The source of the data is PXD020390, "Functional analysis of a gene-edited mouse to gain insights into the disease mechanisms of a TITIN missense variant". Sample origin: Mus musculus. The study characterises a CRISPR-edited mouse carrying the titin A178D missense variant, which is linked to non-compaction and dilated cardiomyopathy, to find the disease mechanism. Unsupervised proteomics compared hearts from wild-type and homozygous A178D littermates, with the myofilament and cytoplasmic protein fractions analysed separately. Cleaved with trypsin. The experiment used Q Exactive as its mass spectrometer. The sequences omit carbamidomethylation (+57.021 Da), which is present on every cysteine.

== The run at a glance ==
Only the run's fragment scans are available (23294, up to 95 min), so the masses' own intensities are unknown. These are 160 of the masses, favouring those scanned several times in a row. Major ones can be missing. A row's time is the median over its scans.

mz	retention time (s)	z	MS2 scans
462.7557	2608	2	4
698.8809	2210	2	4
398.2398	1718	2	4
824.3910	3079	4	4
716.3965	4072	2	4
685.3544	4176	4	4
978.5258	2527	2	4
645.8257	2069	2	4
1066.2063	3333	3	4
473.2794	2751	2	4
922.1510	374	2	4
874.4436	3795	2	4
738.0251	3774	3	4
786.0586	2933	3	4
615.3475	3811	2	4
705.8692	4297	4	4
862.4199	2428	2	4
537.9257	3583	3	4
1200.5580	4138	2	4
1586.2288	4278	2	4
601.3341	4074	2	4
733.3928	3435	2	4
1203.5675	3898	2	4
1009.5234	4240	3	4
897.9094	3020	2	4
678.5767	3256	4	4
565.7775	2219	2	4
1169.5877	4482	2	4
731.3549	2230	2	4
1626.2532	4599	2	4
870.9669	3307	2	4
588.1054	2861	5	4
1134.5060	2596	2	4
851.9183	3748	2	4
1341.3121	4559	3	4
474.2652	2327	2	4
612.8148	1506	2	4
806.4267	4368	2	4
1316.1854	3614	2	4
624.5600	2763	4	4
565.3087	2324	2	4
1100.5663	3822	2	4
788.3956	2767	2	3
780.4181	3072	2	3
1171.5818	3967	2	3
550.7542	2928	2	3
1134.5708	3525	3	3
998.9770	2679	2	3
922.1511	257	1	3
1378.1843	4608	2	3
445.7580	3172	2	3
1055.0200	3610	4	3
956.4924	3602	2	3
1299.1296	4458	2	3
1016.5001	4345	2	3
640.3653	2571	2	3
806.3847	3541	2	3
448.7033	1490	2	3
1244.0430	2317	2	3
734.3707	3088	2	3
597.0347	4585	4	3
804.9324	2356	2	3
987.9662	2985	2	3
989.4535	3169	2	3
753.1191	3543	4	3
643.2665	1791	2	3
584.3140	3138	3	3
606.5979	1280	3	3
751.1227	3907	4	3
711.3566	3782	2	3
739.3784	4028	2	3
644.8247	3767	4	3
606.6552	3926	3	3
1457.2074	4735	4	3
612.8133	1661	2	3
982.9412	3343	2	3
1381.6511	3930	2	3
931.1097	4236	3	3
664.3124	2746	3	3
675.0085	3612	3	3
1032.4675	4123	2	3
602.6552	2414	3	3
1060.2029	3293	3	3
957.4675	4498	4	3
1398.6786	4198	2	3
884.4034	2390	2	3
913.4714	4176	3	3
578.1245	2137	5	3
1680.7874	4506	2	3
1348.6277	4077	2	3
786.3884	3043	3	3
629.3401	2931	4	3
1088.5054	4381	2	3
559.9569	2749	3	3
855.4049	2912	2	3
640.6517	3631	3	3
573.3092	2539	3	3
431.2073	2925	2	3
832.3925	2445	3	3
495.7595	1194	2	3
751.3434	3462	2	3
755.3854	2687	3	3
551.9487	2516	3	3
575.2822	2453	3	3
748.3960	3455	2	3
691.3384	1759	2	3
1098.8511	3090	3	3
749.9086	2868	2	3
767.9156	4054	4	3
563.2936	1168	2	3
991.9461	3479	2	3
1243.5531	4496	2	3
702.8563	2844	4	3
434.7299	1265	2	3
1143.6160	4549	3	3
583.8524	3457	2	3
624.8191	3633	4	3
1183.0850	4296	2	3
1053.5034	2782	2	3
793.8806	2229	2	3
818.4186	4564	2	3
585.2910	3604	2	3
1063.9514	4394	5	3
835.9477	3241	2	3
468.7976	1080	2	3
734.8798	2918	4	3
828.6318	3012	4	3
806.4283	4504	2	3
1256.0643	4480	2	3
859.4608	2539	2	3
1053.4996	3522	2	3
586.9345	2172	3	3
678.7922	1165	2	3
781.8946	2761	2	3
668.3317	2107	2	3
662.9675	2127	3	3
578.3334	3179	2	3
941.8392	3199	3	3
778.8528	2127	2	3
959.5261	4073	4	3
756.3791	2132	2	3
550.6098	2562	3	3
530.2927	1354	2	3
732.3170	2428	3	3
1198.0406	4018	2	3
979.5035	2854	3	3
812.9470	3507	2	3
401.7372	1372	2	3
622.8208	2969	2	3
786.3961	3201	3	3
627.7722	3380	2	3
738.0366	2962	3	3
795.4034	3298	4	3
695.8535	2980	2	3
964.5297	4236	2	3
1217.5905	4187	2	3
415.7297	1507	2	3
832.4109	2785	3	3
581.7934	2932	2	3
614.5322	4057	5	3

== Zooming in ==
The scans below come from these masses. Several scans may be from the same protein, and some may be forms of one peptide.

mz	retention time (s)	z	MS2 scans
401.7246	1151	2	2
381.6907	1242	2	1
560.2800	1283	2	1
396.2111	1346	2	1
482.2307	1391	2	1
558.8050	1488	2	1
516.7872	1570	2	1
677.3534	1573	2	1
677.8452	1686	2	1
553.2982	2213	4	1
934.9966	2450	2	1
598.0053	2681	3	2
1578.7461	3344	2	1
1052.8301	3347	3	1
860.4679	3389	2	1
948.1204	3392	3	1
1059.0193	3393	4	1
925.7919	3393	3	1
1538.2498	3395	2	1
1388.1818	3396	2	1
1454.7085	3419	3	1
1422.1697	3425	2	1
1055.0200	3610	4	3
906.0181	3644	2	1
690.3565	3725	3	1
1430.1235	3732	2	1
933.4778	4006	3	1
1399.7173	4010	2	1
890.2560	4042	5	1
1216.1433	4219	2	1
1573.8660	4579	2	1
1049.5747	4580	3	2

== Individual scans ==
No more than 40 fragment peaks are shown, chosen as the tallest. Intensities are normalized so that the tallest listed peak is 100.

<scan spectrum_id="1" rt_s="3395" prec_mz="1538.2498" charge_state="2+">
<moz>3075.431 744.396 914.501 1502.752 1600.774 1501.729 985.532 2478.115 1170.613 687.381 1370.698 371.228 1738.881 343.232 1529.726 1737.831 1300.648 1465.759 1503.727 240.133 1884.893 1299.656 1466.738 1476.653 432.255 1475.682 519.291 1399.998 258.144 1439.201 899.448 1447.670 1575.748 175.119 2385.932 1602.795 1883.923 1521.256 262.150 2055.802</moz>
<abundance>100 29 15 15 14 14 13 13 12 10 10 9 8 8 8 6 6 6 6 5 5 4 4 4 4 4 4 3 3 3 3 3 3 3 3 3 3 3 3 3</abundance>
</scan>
Labelled peaks:
175.12 y1
262.15 y2
432.26 y4
519.29 y5
687.38 y7
744.40 y8
914.50 y10
985.53 y11
1170.61 y13
1299.66 y14
1370.70 y15
1501.73 y16
258.14 b3
371.23 b4
899.45 b9
1475.68 b13
240.13 b3-H2O
343.23 a4
1529.73 precursor-NH3++
Assignment: VTGLVEGNEYEFHVMAENAAGIGPASGISR
Certainty: firm

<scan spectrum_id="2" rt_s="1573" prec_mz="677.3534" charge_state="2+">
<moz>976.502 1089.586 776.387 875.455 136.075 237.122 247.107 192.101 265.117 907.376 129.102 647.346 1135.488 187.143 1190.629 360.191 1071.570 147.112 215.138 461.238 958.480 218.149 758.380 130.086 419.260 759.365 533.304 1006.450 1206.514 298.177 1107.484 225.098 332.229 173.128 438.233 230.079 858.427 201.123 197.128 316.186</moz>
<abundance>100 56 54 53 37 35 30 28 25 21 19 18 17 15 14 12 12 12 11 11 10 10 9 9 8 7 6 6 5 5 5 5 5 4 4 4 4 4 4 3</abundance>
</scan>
Labelled peaks:
147.11 y1
332.23 y3
419.26 y4
533.30 y5
647.35 y6
776.39 y7
875.46 y8
438.23 y8++
976.50 y9
1089.59 y10
1190.63 y11
265.12 b2
129.10 y1-H2O
130.09 y1-NH3
758.38 y7-H2O
759.37 y7-NH3
858.43 y8-NH3
1071.57 y10-H2O
247.11 b2-H2O
360.19 b3-H2O
461.24 b4-H2O
237.12 a2
173.13 TV-CO internal
187.14 TL-CO internal
197.13 TL-H2O internal
201.12 TV internal
215.14 TL internal
298.18 TLT-H2O internal
316.19 TLT internal
136.08 immonium Y
Assignment: YTLTVENNSGKK
Certainty: firm

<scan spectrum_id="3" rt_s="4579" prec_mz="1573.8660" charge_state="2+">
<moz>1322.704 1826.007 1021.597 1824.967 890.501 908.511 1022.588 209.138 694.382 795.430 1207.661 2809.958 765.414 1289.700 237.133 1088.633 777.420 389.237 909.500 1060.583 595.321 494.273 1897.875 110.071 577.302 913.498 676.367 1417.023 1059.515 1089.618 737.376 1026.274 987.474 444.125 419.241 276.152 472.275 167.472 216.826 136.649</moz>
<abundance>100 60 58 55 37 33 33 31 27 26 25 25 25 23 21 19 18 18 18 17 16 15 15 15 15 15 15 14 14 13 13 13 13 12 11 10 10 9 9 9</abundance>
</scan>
Labelled peaks:
276.15 y2
389.24 y3
765.41 y6
1088.63 y9
1289.70 y12
1824.97 y17
237.13 b2
494.27 b5
595.32 b6
694.38 b7
795.43 b8
908.51 b9
1021.60 b10
1207.66 b11
1322.70 b12
419.24 b4-H2O
577.30 b6-H2O
676.37 b7-H2O
777.42 b8-H2O
890.50 b9-H2O
209.14 a2
110.07 immonium H
Assignment: HVSLGTVTLLWDPPLIDGGSPIINYVIEK
Certainty: firm

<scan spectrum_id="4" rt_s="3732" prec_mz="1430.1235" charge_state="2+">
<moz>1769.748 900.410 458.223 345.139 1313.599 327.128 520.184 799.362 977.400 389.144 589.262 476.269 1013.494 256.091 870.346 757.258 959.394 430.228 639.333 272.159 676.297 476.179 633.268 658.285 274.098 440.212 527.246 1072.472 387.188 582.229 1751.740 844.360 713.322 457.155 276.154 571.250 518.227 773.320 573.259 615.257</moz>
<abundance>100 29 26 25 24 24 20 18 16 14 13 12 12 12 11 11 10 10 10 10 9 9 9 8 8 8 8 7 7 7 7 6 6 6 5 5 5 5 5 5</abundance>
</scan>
Labelled peaks:
276.15 y2
476.27 y4
639.33 y5
799.36 y6
900.41 y7
1013.49 y8
1313.60 y12
1769.75 y16
345.14 b4
458.22 b5
589.26 b6
676.30 b7
977.40 b9
1751.74 y16-H2O
256.09 b3-H2O
327.13 b4-H2O
440.21 b5-H2O
571.25 b6-H2O
658.29 b7-H2O
844.36 b8-H2O
959.39 b9-H2O
1072.47 b10-H2O
430.23 a5
272.16 SAI internal
387.19 DSAI internal
389.14 SWD internal
457.16 PEDD internal
520.18 MSWD internal
Assignment: ADSAIMSWDIPEDDGGGEITCYSIEK
Certainty: firm

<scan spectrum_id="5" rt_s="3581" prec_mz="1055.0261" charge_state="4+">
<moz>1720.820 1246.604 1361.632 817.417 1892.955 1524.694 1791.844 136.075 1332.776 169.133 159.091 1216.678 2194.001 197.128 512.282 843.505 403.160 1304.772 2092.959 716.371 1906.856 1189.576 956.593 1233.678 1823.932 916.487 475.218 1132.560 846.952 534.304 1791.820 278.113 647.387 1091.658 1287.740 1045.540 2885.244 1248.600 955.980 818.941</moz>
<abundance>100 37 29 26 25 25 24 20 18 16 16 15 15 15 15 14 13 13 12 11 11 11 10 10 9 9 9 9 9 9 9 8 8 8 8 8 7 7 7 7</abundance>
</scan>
Labelled peaks:
512.28 y4
716.37 y6
817.42 y7
916.49 y8
1045.54 y9
1132.56 y10
1189.58 y11
1246.60 y12
1361.63 y13
1524.69 y14
1720.82 y16
1791.84 y17
1906.86 y18
2092.96 y19
2194.00 y20
647.39 b7
843.51 b9
956.59 b10
1332.78 b13
846.95 b17++
1823.93 b18
955.98 b19++
1216.68 b12-NH3
1892.96 b19-H2O
1304.77 a13
169.13 PV-CO internal
197.13 PV internal
278.11 YN internal
403.16 TWD internal
475.22 PVYD internal
534.30 PGPPGK internal
136.08 immonium Y
159.09 immonium W
Assignment: IPGPPGKPVIYNVTSDGMSLTWDAPVYDGGSEVTGFHVEK
Certainty: good

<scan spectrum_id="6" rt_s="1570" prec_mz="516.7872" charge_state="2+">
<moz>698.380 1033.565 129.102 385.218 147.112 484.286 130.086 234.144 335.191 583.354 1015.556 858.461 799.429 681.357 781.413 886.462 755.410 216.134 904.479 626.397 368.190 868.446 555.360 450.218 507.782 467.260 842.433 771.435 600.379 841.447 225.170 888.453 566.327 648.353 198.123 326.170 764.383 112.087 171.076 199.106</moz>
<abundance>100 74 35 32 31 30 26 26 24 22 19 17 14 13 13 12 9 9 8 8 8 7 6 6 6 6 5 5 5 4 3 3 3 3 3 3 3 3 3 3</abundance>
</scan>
Labelled peaks:
147.11 y1
234.14 y2
335.19 y3
450.22 y4
648.35 y6
385.22 b3
484.29 b4
583.35 b5
698.38 b6
799.43 b7
886.46 b8
129.10 y1-H2O
130.09 y1-NH3
216.13 y2-H2O
858.46 y8-H2O
368.19 b3-NH3
467.26 b4-NH3
566.33 b5-NH3
681.36 b6-NH3
781.41 b7-H2O
868.45 b8-H2O
555.36 a5
771.44 a7
507.78 precursor-H2O++
112.09 immonium R-NH3
Assignment: RLDVVDTSK
Certainty: firm

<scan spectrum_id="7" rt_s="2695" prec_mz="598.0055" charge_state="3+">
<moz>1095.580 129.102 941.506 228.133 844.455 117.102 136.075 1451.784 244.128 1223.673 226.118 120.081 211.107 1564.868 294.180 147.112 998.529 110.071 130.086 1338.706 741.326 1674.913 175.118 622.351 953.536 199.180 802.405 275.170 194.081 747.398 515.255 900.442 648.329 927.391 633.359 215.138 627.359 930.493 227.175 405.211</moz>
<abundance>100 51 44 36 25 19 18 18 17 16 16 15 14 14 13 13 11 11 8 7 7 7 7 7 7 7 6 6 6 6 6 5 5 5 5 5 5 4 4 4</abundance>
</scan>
Labelled peaks:
147.11 y1
294.18 y2
633.36 y5
747.40 y7
844.46 y8
941.51 y9
998.53 y10
1095.58 y11
1223.67 y12
1338.71 y13
1451.78 y14
1564.87 y15
228.13 b2
129.10 y1-H2O
130.09 y1-NH3
405.21 y3-H2O
1674.91 y16-H2O
211.11 b2-NH3
199.18 IL-CO internal
227.18 IL internal
244.13 DK internal
120.08 immonium F
Assignment: VQILDKPGPPGGPIEFK
Certainty: firm

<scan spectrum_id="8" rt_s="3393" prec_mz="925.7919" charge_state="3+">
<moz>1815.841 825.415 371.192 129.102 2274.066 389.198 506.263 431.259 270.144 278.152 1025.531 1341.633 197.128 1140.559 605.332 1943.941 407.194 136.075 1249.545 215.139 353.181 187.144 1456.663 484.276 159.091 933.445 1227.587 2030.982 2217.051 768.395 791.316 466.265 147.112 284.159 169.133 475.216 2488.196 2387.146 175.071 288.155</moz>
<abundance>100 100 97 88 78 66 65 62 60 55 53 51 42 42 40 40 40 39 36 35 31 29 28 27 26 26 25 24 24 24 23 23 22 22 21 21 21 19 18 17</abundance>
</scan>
Labelled peaks:
147.11 y1
278.15 y2
407.19 y3
506.26 y4
605.33 y5
768.40 y6
825.42 y7
1025.53 y9
1140.56 y10
1227.59 y11
1341.63 y13
1456.66 y14
1815.84 y17
1943.94 y18
2030.98 y19
2217.05 y20
2274.07 y21
2387.15 y22
2488.20 y23
175.07 b2
288.16 b3
389.20 b4
129.10 y1-H2O
270.14 b3-H2O
371.19 b4-H2O
484.28 b5-H2O
169.13 PV-CO internal
187.14 IT-CO internal
197.13 PV internal
215.14 IT internal
475.22 PVYD internal
136.08 immonium Y
159.09 immonium W
Assignment: SSITLGWSKPVYDGGSDVTGYVVEMK
Certainty: firm

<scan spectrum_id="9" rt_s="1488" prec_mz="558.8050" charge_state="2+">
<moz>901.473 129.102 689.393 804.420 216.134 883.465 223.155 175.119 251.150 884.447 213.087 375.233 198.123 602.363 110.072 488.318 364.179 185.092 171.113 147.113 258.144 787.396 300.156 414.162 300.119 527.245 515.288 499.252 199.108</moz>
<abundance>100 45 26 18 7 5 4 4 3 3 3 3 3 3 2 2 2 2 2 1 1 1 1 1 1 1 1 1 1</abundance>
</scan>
Labelled peaks:
175.12 y1
375.23 y3
488.32 y4
602.36 y5
689.39 y6
804.42 y7
901.47 y8
515.29 y9++
216.13 b2
787.40 y7-NH3
883.47 y8-H2O
884.45 y8-NH3
198.12 b2-H2O
199.11 b2-NH3
185.09 PD-CO internal
213.09 PD internal
300.12 PDS internal
414.16 PDSN internal
527.25 PDSNL internal
Assignment: SKPDSNLSIR
Certainty: firm

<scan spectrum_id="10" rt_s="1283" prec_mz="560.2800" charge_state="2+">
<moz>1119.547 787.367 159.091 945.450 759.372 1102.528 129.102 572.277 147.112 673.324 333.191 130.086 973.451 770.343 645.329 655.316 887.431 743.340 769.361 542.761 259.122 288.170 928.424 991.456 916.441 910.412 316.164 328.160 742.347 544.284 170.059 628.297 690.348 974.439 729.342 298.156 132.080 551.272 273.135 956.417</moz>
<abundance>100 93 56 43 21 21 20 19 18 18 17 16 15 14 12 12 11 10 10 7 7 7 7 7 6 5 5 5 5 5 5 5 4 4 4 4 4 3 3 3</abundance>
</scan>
Labelled peaks:
147.11 y1
333.19 y2
572.28 b5
673.32 b6
787.37 b7
973.45 b8
129.10 y1-H2O
130.09 y1-NH3
316.16 y2-NH3
655.32 b6-H2O
328.16 b6-H2O++
769.36 b7-H2O
770.34 b7-NH3
956.42 b8-NH3
544.28 a5
645.33 a6
759.37 a7
945.45 a8
551.27 precursor-H2O++
1119.55 precursor
159.09 immonium W
Assignment: REASQTNWK
Certainty: firm

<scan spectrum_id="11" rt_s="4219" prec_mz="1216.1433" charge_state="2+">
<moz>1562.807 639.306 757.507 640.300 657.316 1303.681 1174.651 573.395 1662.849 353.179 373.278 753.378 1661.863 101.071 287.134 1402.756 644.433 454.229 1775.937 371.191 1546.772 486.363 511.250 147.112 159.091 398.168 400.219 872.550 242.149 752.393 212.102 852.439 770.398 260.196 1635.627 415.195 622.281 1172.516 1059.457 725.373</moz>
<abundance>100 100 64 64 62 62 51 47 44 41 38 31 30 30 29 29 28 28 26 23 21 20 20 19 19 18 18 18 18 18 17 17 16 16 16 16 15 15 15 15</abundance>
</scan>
Labelled peaks:
147.11 y1
260.20 y2
373.28 y3
486.36 y4
573.40 y5
644.43 y6
757.51 y7
872.55 y8
1174.65 y11
1402.76 y13
1562.81 y14
1661.86 y15
371.19 b3
657.32 b6
770.40 b7
353.18 b3-H2O
454.23 b4-H2O
639.31 b6-H2O
640.30 b6-NH3
752.39 b7-H2O
753.38 b7-NH3
852.44 b8-NH3
242.15 LQ internal
287.13 TNA internal
400.22 TNAL internal
415.20 QTNA internal
101.07 immonium Q
Assignment: ELQTNALVCVENSTDLASILIK
Certainty: firm

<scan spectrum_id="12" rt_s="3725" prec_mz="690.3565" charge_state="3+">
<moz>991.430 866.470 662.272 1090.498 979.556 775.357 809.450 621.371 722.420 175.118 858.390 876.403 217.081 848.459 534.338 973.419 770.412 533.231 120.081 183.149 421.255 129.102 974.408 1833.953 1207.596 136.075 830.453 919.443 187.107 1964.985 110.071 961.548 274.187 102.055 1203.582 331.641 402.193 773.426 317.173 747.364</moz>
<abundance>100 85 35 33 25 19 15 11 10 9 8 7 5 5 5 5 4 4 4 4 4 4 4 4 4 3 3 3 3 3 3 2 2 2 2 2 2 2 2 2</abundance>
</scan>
Labelled peaks:
175.12 y1
274.19 y2
421.26 y3
534.34 y4
621.37 y5
722.42 y6
809.45 y7
866.47 y8
979.56 y9
402.19 b3
533.23 b4
662.27 b5
331.64 b5++
775.36 b6
876.40 b7
991.43 b8
1090.50 b9
1203.58 b10
848.46 y8-H2O
961.55 y9-H2O
858.39 b7-H2O
973.42 b8-H2O
974.41 b8-NH3
747.36 a6
217.08 TD internal
102.06 immonium E
120.08 immonium F
Assignment: RMNMEITDVLGSTSLFVR
Certainty: firm

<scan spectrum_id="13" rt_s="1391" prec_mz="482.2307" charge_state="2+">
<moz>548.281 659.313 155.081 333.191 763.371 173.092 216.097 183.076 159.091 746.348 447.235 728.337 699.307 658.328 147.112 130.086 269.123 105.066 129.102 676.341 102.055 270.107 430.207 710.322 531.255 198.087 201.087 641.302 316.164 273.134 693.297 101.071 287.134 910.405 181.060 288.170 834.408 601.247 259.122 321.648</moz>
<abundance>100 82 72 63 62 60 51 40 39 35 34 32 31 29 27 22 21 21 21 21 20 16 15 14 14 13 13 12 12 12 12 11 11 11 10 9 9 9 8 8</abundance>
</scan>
Labelled peaks:
147.11 y1
333.19 y2
447.24 y3
548.28 y4
676.34 y5
763.37 y6
834.41 y7
201.09 b2
129.10 y1-H2O
130.09 y1-NH3
316.16 y2-NH3
430.21 y3-NH3
531.26 y4-NH3
658.33 y5-H2O
659.31 y5-NH3
746.35 y6-NH3
183.08 b2-H2O
270.11 b3-H2O
102.06 a1
173.09 a2
198.09 SQ-H2O internal
216.10 SQ internal
269.12 ASQ-H2O internal
287.13 ASQ internal
101.07 immonium Q
159.09 immonium W
Assignment: EASQTNWK
Certainty: firm

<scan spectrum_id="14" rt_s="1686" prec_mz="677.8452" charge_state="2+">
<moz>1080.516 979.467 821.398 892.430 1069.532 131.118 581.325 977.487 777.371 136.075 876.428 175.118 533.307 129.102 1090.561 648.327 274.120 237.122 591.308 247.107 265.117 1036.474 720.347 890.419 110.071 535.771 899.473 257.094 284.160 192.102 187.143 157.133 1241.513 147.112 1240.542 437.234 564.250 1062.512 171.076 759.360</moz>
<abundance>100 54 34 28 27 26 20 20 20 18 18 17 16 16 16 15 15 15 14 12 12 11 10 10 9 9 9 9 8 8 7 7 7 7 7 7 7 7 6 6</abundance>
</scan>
Relative to scan 2, this peptide measures about 0.98 Da heavier. Recurring here: scan 2's b2, y1 and y5. Moved by the same mass: scan 2's y6 to 648.33, y7 to 777.37, y9 to 977.49, y10 to 1090.56.
Labelled peaks:
147.11 y1
533.31 y5
648.33 y6
777.37 y7
977.49 y9
1090.56 y10
265.12 b2
129.10 y1-H2O
759.36 y7-H2O
247.11 b2-H2O
237.12 a2
136.08 immonium Y
Assignment: YTLTVEN(deam)NSGKK
Certainty: good

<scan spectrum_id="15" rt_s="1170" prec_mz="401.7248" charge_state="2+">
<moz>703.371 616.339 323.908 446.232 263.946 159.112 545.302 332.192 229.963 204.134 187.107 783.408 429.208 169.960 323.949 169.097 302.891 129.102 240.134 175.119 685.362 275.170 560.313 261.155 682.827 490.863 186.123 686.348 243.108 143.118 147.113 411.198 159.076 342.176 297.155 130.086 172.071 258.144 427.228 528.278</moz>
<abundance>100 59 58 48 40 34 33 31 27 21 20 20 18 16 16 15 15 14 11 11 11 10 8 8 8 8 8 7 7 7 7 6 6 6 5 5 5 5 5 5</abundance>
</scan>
Labelled peaks:
147.11 y1
204.13 y2
275.17 y3
332.19 y4
446.23 y5
545.30 y6
616.34 y7
703.37 y8
187.11 b2
258.14 b3
528.28 b6
129.10 y1-H2O
130.09 y1-NH3
186.12 y2-H2O
429.21 y5-NH3
685.36 y8-H2O
686.35 y8-NH3
169.10 b2-H2O
240.13 b3-H2O
159.11 a2
159.08 SA internal
172.07 NG internal
243.11 NGA internal
342.18 AVNG internal
Assignment: VSAVNGAGK
Certainty: firm

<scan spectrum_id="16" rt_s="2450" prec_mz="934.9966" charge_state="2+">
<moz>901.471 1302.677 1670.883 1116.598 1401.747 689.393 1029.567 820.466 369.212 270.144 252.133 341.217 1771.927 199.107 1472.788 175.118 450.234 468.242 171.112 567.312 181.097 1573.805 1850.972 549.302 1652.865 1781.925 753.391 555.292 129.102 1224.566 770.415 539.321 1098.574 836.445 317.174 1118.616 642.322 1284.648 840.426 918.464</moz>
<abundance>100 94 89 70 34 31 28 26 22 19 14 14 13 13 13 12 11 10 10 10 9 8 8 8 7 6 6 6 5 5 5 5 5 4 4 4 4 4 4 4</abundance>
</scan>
Relative to scan 9, this peptide measures about 752.38 Da heavier. Shared peaks include scan 9's y1, y6 and y8.
Labelled peaks:
175.12 y1
689.39 y6
901.47 y8
1029.57 y9
1116.60 y10
1302.68 y11
1401.75 y12
1472.79 y13
1670.88 y15
1771.93 y16
199.11 b2
468.24 b5
567.31 b6
753.39 b7
840.43 b8
1652.87 y15-H2O
181.10 b2-H2O
450.23 b5-H2O
549.30 b6-H2O
171.11 a2
539.32 a6
252.13 PTA-H2O internal
270.14 PTA internal
369.21 PTAV internal
555.29 PTAVW internal
642.32 PTAVWS internal
Assignment: PTPTAVWSKPDSNLSIR
Certainty: firm

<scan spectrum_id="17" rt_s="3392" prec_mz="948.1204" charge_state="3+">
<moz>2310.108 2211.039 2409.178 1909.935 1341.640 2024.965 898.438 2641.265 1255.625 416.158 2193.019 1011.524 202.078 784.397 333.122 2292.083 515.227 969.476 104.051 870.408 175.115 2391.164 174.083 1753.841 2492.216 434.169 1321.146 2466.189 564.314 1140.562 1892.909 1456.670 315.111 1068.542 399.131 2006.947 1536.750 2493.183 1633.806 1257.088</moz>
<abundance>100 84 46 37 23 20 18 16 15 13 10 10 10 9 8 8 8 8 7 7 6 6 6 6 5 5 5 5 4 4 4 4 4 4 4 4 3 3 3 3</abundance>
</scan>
Labelled peaks:
564.31 y4
784.40 y6
898.44 y7
1011.52 y8
1140.56 y9
1341.64 y12
1456.67 y13
1753.84 y16
1909.94 y17
2024.97 y18
2211.04 y19
2310.11 y20
2409.18 y21
1255.63 y22++
2641.27 y23
1321.15 y23++
333.12 b3
434.17 b4
1892.91 y17-NH3
2006.95 y18-H2O
2193.02 y19-H2O
2292.08 y20-H2O
2391.16 y21-H2O
2492.22 y22-H2O
2493.18 y22-NH3
315.11 b3-H2O
416.16 b4-H2O
515.23 b5-H2O
104.05 immonium M
Assignment: NSMTVVWDRPTVDGGSEINGYFLER
Certainty: firm

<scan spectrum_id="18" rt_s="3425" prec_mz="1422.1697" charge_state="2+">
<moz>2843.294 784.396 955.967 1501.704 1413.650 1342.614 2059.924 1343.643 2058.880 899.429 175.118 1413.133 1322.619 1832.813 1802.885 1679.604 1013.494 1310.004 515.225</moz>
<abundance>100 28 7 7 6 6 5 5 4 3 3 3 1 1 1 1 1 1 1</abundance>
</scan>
Compared with scan 17, this peptide measures about 0.99 Da heavier. The peaks in common include that scan's y6. Shifted by that mass: that scan's y7 to 899.43, y12 to 1342.61.
Labelled peaks:
175.12 y1
784.40 y6
899.43 y7
1342.61 y12
955.97 y17++
1013.49 y18++
1501.70 b13
2059.92 b19
515.23 b5-H2O
1413.65 precursor-NH3++
Assignment: NSMTVVWDRPTVDGGSEIN(deam)GYFLER
Certainty: good

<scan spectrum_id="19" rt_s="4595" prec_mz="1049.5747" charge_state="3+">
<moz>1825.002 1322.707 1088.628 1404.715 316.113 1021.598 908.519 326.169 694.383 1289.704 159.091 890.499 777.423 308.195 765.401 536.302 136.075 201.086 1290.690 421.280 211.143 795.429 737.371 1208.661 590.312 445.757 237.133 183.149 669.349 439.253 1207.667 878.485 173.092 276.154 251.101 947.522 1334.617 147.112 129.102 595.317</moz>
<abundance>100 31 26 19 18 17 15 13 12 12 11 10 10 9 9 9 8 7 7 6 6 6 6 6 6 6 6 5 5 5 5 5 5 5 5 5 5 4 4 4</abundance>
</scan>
Same neutral mass as scan 3, in a different charge state and at about the same time. The peaks in common include that scan's b10, b11, b12, y2, y6, y9, y12 and y17.
Labelled peaks:
147.11 y1
276.15 y2
765.40 y6
878.49 y7
1088.63 y9
1289.70 y12
1404.72 y13
1825.00 y17
237.13 b2
595.32 b6
694.38 b7
795.43 b8
908.52 b9
1021.60 b10
1207.67 b11
1322.71 b12
129.10 y1-H2O
536.30 y9-NH3++
777.42 b8-H2O
890.50 b9-H2O
445.76 b9-H2O++
183.15 PL-CO internal
211.14 PL internal
308.20 PPL internal
421.28 PPLI internal
439.25 PLID internal
136.08 immonium Y
159.09 immonium W
1208.66 b11 isotope
Assignment: HVSLGTVTLLWDPPLIDGGSPIINYVIEK
Certainty: firm

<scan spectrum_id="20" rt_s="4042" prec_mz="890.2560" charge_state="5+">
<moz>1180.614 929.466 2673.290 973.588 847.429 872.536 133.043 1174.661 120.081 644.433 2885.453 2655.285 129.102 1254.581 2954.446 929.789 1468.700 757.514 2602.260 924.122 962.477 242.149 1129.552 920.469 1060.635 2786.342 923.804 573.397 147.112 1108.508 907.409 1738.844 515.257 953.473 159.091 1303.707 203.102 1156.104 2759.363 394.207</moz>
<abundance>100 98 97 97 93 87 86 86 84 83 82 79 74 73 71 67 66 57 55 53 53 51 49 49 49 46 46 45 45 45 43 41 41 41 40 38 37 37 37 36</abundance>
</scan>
Relative to scan 11, the neutral mass is about 2015.97 Da heavier. The peaks in common include that scan's y1, y5, y6, y7, y8 and y11. Shifted by that mass: scan 11's b6 to 2673.29 (b24 here), b7 to 2786.34 (b25 here).
Labelled peaks:
147.11 y1
573.40 y5
644.43 y6
757.51 y7
872.54 y8
973.59 y9
1174.66 y11
1303.71 y12
242.15 b3
1180.61 b12
1129.55 b20++
2602.26 b23
2673.29 b24
2786.34 b25
929.47 b25+++
2885.45 b26
962.48 b26+++
129.10 y1-H2O
920.47 b10-H2O
2655.29 b24-H2O
133.04 immonium C(cam)
159.09 immonium W
Assignment: AGISGKPEPTIEWYKDDKELQTN(deam)ALVCVENSTDLASILIK
Certainty: fair
Also possible: AGISGKPEPTIEWYKDDKELQTNALVCVENSTDLASILIK at M+1 (speculative); AGISGKPEPTIEWYKDDKELQ(deam)TNALVCVENSTDLASILIK (speculative)

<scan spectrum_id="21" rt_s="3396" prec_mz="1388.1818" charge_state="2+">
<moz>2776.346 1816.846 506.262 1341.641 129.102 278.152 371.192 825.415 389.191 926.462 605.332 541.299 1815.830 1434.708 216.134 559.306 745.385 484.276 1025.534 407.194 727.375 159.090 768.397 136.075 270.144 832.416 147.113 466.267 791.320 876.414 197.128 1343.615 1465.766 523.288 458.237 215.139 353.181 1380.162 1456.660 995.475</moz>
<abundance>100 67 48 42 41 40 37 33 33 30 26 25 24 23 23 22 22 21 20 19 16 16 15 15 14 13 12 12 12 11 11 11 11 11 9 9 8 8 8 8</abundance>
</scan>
The same neutral mass as scan 8, at another charge and at about the same time. Recurring here: that scan's y4, y5, y6, y7, y9, y13, y14 and y17.
Labelled peaks:
147.11 y1
278.15 y2
407.19 y3
506.26 y4
605.33 y5
768.40 y6
825.42 y7
926.46 y8
1025.53 y9
1341.64 y13
1456.66 y14
1815.83 y17
559.31 b6
745.39 b7
832.42 b8
1434.71 b13
129.10 y1-H2O
270.14 b3-H2O
371.19 b4-H2O
484.28 b5-H2O
541.30 b6-H2O
727.38 b7-H2O
995.48 b20-H2O++
197.13 PV internal
215.14 IT internal
216.13 SK internal
458.24 TLGW internal
136.08 immonium Y
159.09 immonium W
Assignment: SSITLGWSKPVYDGGSDVTGYVVEMK
Certainty: firm

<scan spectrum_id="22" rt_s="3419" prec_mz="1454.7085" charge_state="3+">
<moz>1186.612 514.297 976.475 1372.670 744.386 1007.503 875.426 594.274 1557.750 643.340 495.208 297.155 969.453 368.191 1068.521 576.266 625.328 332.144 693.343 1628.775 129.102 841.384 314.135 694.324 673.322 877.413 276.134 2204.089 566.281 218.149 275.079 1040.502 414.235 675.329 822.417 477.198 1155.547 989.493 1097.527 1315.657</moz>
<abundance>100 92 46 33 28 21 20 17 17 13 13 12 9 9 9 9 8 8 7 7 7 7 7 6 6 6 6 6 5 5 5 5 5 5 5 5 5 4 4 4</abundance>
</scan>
Labelled peaks:
218.15 y2
514.30 y5
643.34 y6
744.39 y7
875.43 y8
976.48 y9
1186.61 y11
1315.66 y12
1372.67 y13
1557.75 y15
1628.78 y16
332.14 b3
495.21 b4
594.27 b5
693.34 b6
1007.50 b9
129.10 y1-H2O
625.33 y6-H2O
314.14 b3-H2O
477.20 b4-H2O
576.27 b5-H2O
675.33 b6-H2O
989.49 b9-H2O
566.28 a5
275.08 NC internal
276.13 FQ internal
297.16 PAQ internal
368.19 PGVN internal
414.24 VSNL internal
673.32 PITMTE internal
Assignment: TTEYVVSNLKPGVNYYFQVSAVNCAGQGEPITMTEPAQAK
Certainty: good

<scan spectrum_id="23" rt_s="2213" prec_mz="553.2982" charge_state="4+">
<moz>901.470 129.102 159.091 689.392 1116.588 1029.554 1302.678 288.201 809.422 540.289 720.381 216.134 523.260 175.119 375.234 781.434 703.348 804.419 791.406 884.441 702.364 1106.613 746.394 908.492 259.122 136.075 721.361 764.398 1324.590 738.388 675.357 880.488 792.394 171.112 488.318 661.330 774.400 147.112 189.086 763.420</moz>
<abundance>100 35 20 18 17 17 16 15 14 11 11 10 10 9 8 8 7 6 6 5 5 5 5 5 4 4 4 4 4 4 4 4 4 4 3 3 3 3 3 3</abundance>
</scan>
Against scan 16, this peptide measures about 341.19 Da heavier. The peaks in common include that scan's y1, y6, y8, y10 and y11. Moved by the same mass: scan 16's b2 to 540.29 (b5 here), b5 to 809.42 (b8 here), b6 to 908.49 (b9 here).
Labelled peaks:
175.12 y1
288.20 y2
375.23 y3
488.32 y4
689.39 y6
804.42 y7
901.47 y8
1116.59 y10
1302.68 y11
540.29 b5
738.39 b7
809.42 b8
908.49 b9
884.44 y8-NH3
523.26 b5-NH3
720.38 b7-H2O
721.36 b7-NH3
791.41 b8-H2O
792.39 b8-NH3
781.43 a8
171.11 AV internal
216.13 SK internal
159.09 immonium W
Assignment: QGRPTPTAVWSKPDSNLSIR
Certainty: firm

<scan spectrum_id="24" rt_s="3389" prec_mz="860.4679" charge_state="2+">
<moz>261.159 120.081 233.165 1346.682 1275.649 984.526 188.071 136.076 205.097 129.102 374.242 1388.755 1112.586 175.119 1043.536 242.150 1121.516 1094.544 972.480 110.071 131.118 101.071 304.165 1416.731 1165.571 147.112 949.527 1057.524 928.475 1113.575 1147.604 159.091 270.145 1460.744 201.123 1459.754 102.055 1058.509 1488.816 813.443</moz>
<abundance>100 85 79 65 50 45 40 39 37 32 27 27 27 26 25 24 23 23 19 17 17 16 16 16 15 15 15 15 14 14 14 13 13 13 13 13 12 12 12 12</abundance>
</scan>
Labelled peaks:
205.10 y1
304.17 y2
984.53 y9
1112.59 y10
1275.65 y11
1346.68 y12
1459.75 y13
261.16 b2
374.24 b3
949.53 b8
233.17 a2
270.15 PTA internal
101.07 immonium Q
120.08 immonium F
136.08 immonium Y
159.09 immonium W
Assignment: LFIAYQGRPTPTAVW
Certainty: firm

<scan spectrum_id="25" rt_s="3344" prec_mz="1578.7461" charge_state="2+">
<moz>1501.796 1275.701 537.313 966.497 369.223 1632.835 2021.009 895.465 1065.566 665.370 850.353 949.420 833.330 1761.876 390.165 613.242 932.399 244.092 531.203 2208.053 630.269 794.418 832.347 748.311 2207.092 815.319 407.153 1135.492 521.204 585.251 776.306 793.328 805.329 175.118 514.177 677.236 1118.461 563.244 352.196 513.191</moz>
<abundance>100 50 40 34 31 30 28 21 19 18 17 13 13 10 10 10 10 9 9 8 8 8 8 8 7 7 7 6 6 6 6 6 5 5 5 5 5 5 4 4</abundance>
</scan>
Labelled peaks:
175.12 y1
369.22 y3
537.31 y5
665.37 y6
794.42 y7
895.47 y8
966.50 y9
1065.57 y10
1275.70 y12
1501.80 y14
1632.84 y15
1761.88 y16
2208.05 y20
630.27 b6
793.33 b7
850.35 b8
949.42 b9
1135.49 b11
352.20 y3-NH3
613.24 b6-NH3
776.31 b7-NH3
832.35 b8-H2O
833.33 b8-NH3
932.40 b9-NH3
1118.46 b11-NH3
244.09 EN internal
390.17 EPY internal
407.15 NEY internal
521.20 PYEM internal
Assignment: VSAENEYGVGEPYEMPEPIVATEQPAPPR
Certainty: firm

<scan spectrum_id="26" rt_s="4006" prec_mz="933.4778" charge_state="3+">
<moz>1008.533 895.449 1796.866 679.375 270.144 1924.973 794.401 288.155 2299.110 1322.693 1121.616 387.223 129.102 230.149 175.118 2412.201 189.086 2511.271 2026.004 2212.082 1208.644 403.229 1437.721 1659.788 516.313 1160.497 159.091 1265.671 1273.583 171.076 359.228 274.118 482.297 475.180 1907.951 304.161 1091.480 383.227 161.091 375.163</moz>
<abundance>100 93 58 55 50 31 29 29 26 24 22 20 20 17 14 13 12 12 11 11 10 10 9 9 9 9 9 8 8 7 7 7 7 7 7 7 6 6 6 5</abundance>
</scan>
Labelled peaks:
175.12 y1
304.16 y2
403.23 y3
516.31 y4
679.38 y5
794.40 y6
895.45 y7
1008.53 y8
1121.62 y9
1208.64 y10
1265.67 y11
1322.69 y12
1437.72 y13
1796.87 y16
1924.97 y17
2026.00 y18
2212.08 y19
2299.11 y20
2412.20 y21
2511.27 y22
189.09 b2
288.16 b3
387.22 b4
171.08 b2-H2O
270.14 b3-H2O
482.30 b5-H2O
1659.79 b16-H2O
161.09 a2
359.23 a4
230.15 TK internal
274.12 SW internal
375.16 SWT internal
475.18 PDFD internal
159.09 immonium W
Assignment: TSVVLSWTKPDFDGGSIITDYLVER
Certainty: firm

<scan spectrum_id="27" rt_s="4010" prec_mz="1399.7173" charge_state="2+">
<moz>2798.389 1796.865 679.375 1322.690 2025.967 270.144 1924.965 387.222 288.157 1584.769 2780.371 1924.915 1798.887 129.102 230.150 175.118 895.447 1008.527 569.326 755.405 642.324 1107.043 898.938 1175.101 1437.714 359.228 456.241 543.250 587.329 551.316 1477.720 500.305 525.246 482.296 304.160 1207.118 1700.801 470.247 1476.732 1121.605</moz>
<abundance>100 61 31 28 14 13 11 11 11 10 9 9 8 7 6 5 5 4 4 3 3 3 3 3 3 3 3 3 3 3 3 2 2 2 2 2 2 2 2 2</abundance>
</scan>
Same neutral mass as scan 26, at another charge and at about the same time. Shared peaks include that scan's y5, y7, y8, y9, y12, y13, y16 and y17.
Labelled peaks:
175.12 y1
304.16 y2
679.38 y5
895.45 y7
1008.53 y8
1121.61 y9
1322.69 y12
1437.71 y13
1584.77 y14
1796.87 y16
898.94 y16++
1924.97 y17
288.16 b3
387.22 b4
500.31 b5
587.33 b6
1476.73 b13
270.14 b3-H2O
482.30 b5-H2O
569.33 b6-H2O
755.41 b7-H2O
359.23 a4
230.15 TK internal
Assignment: TSVVLSWTKPDFDGGSIITDYLVER
Certainty: firm

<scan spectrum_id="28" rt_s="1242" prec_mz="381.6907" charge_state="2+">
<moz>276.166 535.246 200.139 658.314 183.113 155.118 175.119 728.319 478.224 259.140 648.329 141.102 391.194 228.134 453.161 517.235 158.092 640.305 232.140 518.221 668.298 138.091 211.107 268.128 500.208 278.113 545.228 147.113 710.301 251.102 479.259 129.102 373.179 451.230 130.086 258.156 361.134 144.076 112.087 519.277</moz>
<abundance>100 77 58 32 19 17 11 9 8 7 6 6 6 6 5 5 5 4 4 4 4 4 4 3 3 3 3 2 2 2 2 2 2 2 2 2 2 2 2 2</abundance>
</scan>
Labelled peaks:
175.12 y1
276.17 y2
391.19 y3
478.22 y4
535.25 y5
268.13 y5++
648.33 y6
228.13 b2
158.09 y1-NH3
258.16 y2-H2O
259.14 y2-NH3
517.24 y5-H2O
518.22 y5-NH3
211.11 b2-NH3
200.14 a2
373.18 precursor-NH3++
361.13 GSDT internal
112.09 immonium R-NH3
Assignment: NLGSDTR
Certainty: firm

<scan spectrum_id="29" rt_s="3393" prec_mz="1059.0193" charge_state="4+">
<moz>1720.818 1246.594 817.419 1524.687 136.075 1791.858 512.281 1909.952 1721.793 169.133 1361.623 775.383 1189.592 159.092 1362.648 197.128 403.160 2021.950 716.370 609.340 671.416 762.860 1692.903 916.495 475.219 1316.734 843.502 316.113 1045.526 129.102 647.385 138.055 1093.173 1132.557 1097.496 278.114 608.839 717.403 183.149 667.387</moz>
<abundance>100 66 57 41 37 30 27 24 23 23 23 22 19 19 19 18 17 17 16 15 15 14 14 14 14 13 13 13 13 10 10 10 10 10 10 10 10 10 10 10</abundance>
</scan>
Compared with scan 5, the neutral mass is about 15.97 Da heavier. Recurring here: scan 5's y9, y10, y11, y12, y13, y14, y16 and y17.
Labelled peaks:
512.28 y4
716.37 y6
817.42 y7
916.50 y8
1045.53 y9
1132.56 y10
1189.59 y11
1246.59 y12
1361.62 y13
1524.69 y14
762.86 y14++
1720.82 y16
1791.86 y17
1097.50 y20++
1093.17 y30+++
647.39 b7
843.50 b9
717.40 b14++
1692.90 b17
129.10 y1-H2O
608.84 b12-NH3++
1909.95 b19-NH3
183.15 a2
169.13 PV-CO internal
197.13 PV internal
278.11 YN internal
403.16 TWD internal
475.22 PVYD internal
136.08 immonium Y
159.09 immonium W
Assignment: IPGPPGKPVIYNVTSDGM(ox)SLTWDAPVYDGGSEVTGFHVEK
Certainty: good

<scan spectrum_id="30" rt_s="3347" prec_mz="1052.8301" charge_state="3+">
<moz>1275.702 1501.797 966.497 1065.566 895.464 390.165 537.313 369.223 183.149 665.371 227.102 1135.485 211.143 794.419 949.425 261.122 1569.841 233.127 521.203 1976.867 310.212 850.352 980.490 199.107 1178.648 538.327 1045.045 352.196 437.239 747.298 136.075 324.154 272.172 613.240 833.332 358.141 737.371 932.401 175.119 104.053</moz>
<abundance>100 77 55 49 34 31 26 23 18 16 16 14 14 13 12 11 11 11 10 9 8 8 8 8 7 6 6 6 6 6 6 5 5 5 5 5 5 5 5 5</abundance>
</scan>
Same neutral mass as scan 25, at another charge and at about the same time. The peaks in common include that scan's y5, y6, y7, y8, y9, y10, y12 and y14.
Labelled peaks:
175.12 y1
272.17 y2
369.22 y3
537.31 y5
665.37 y6
794.42 y7
895.46 y8
966.50 y9
1065.57 y10
1178.65 y11
1275.70 y12
1501.80 y14
850.35 b8
949.43 b9
1135.49 b11
352.20 y3-NH3
613.24 b6-NH3
833.33 b8-NH3
932.40 b9-NH3
183.15 PI-CO internal
199.11 EP-CO internal
211.14 PI internal
227.10 EP internal
233.13 PY-CO internal
261.12 PY internal
310.21 PIV internal
324.15 PEP internal
358.14 EMP internal
390.17 EPY internal
437.24 PEPI internal
521.20 PYEM internal
747.30 PYEMPE internal
104.05 immonium M
136.08 immonium Y
Assignment: VSAENEYGVGEPYEMPEPIVATEQPAPPR
Certainty: firm

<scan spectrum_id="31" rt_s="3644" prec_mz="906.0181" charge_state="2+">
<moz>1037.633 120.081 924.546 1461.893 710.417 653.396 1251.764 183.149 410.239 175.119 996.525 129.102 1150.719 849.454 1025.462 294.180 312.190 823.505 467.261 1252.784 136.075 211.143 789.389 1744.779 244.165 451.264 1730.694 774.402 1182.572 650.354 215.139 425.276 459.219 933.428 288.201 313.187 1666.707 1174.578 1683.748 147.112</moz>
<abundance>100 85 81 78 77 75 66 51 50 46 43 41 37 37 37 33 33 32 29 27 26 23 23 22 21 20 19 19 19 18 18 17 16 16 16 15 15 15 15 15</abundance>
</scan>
Labelled peaks:
147.11 y1
244.17 y2
653.40 y6
710.42 y7
823.51 y8
924.55 y9
1037.63 y10
1150.72 y11
1251.76 y12
1461.89 y14
774.40 b7
129.10 y1-H2O
183.15 PI-CO internal
211.14 PI internal
215.14 IT internal
294.18 PIT-H2O internal
312.19 PIT internal
313.19 PSK internal
410.24 PPSK internal
425.28 PITI internal
120.08 immonium F
Assignment: N(deam)SFPITIITLGPPSKPK
Certainty: good

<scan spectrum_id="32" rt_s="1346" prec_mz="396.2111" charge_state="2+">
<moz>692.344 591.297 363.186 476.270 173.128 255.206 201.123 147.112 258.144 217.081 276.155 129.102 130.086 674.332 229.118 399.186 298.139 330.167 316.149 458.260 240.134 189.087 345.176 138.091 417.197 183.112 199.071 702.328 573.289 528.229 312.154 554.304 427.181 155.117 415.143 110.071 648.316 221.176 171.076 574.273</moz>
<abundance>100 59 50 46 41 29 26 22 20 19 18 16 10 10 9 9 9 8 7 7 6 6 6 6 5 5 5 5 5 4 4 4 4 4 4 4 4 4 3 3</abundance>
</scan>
Labelled peaks:
147.11 y1
276.16 y2
363.19 y3
476.27 y4
591.30 y5
692.34 y6
201.12 b2
316.15 b3
129.10 y1-H2O
130.09 y1-NH3
258.14 y2-H2O
345.18 y3-H2O
458.26 y4-H2O
573.29 y5-H2O
574.27 y5-NH3
674.33 y6-H2O
183.11 b2-H2O
298.14 b3-H2O
173.13 a2
189.09 TD-CO internal
199.07 TD-H2O internal
217.08 TD internal
229.12 DL internal
312.15 TDL-H2O internal
330.17 TDL internal
417.20 TDLS internal
Assignment: VTDLSEK
Certainty: firm

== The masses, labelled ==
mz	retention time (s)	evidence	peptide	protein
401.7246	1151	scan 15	VSAVNGAGK	Ttn
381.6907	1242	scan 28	NLGSDTR	Ttn
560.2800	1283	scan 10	REASQTNWK	Ttn
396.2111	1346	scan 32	VTDLSEK	Ttn
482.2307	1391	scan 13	EASQTNWK	Ttn
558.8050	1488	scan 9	SKPDSNLSIR	Ttn
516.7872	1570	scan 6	RLDVVDTSK	Ttn
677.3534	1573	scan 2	YTLTVENNSGKK	Ttn
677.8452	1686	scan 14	YTLTVEN(deam)NSGKK	Ttn
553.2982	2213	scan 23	QGRPTPTAVWSKPDSNLSIR	Ttn
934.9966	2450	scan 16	PTPTAVWSKPDSNLSIR	Ttn
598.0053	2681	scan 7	VQILDKPGPPGGPIEFK	Ttn
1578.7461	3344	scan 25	VSAENEYGVGEPYEMPEPIVATEQPAPPR	Ttn
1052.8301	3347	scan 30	VSAENEYGVGEPYEMPEPIVATEQPAPPR	Ttn
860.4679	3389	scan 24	LFIAYQGRPTPTAVW	Ttn
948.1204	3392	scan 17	NSMTVVWDRPTVDGGSEINGYFLER	Ttn
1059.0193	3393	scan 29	IPGPPGKPVIYNVTSDGM(ox)SLTWDAPVYDGGSEVTGFHVEK	Ttn
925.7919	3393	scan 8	SSITLGWSKPVYDGGSDVTGYVVEMK	Ttn
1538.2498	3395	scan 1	VTGLVEGNEYEFHVMAENAAGIGPASGISR	Ttn
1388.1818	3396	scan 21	SSITLGWSKPVYDGGSDVTGYVVEMK	Ttn
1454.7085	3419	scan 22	TTEYVVSNLKPGVNYYFQVSAVNCAGQGEPITMTEPAQAK	Ttn
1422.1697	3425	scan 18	NSMTVVWDRPTVDGGSEIN(deam)GYFLER	Ttn
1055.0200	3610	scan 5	IPGPPGKPVIYNVTSDGMSLTWDAPVYDGGSEVTGFHVEK	Ttn
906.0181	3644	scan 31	N(deam)SFPITIITLGPPSKPK	Ttn
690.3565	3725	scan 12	RMNMEITDVLGSTSLFVR	Ttn
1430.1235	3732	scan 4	ADSAIMSWDIPEDDGGGEITCYSIEK	Ttn
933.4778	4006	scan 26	TSVVLSWTKPDFDGGSIITDYLVER	Ttn
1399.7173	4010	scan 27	TSVVLSWTKPDFDGGSIITDYLVER	Ttn
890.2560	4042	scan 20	AGISGKPEPTIEWYKDDKELQTN(deam)ALVCVENSTDLASILIK (uncertain)	Ttn, if the peptide is right
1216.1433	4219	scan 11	ELQTNALVCVENSTDLASILIK	Ttn
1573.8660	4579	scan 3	HVSLGTVTLLWDPPLIDGGSPIINYVIEK	Ttn
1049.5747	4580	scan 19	HVSLGTVTLLWDPPLIDGGSPIINYVIEK	Ttn

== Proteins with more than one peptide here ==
- Scans 1, 2, 3, 4, 5, 6, 7, 8, 9, 10, 11, 12, 13, 14, 15, 16, 17, 18, 19, 21, 22, 23, 24, 25, 26, 27, 28, 29, 30, 31 and 32: 24 peptides of Titin (Ttn, A2ASS6). These scans cover residues 28701-28722, 28749-28765, 28869-28893, 28970-28995, 29013-29052, 29100-29106, 29165-29193, 29215-29221, 29266-29290, 29434-29450, 29460-29494, 29545-29584, 29791-29808, 30003-30032, 30117-30125, 30166-30190, 30215-30226 and 30311-30348 of its 35213 residues. Scan 20 may belong here too.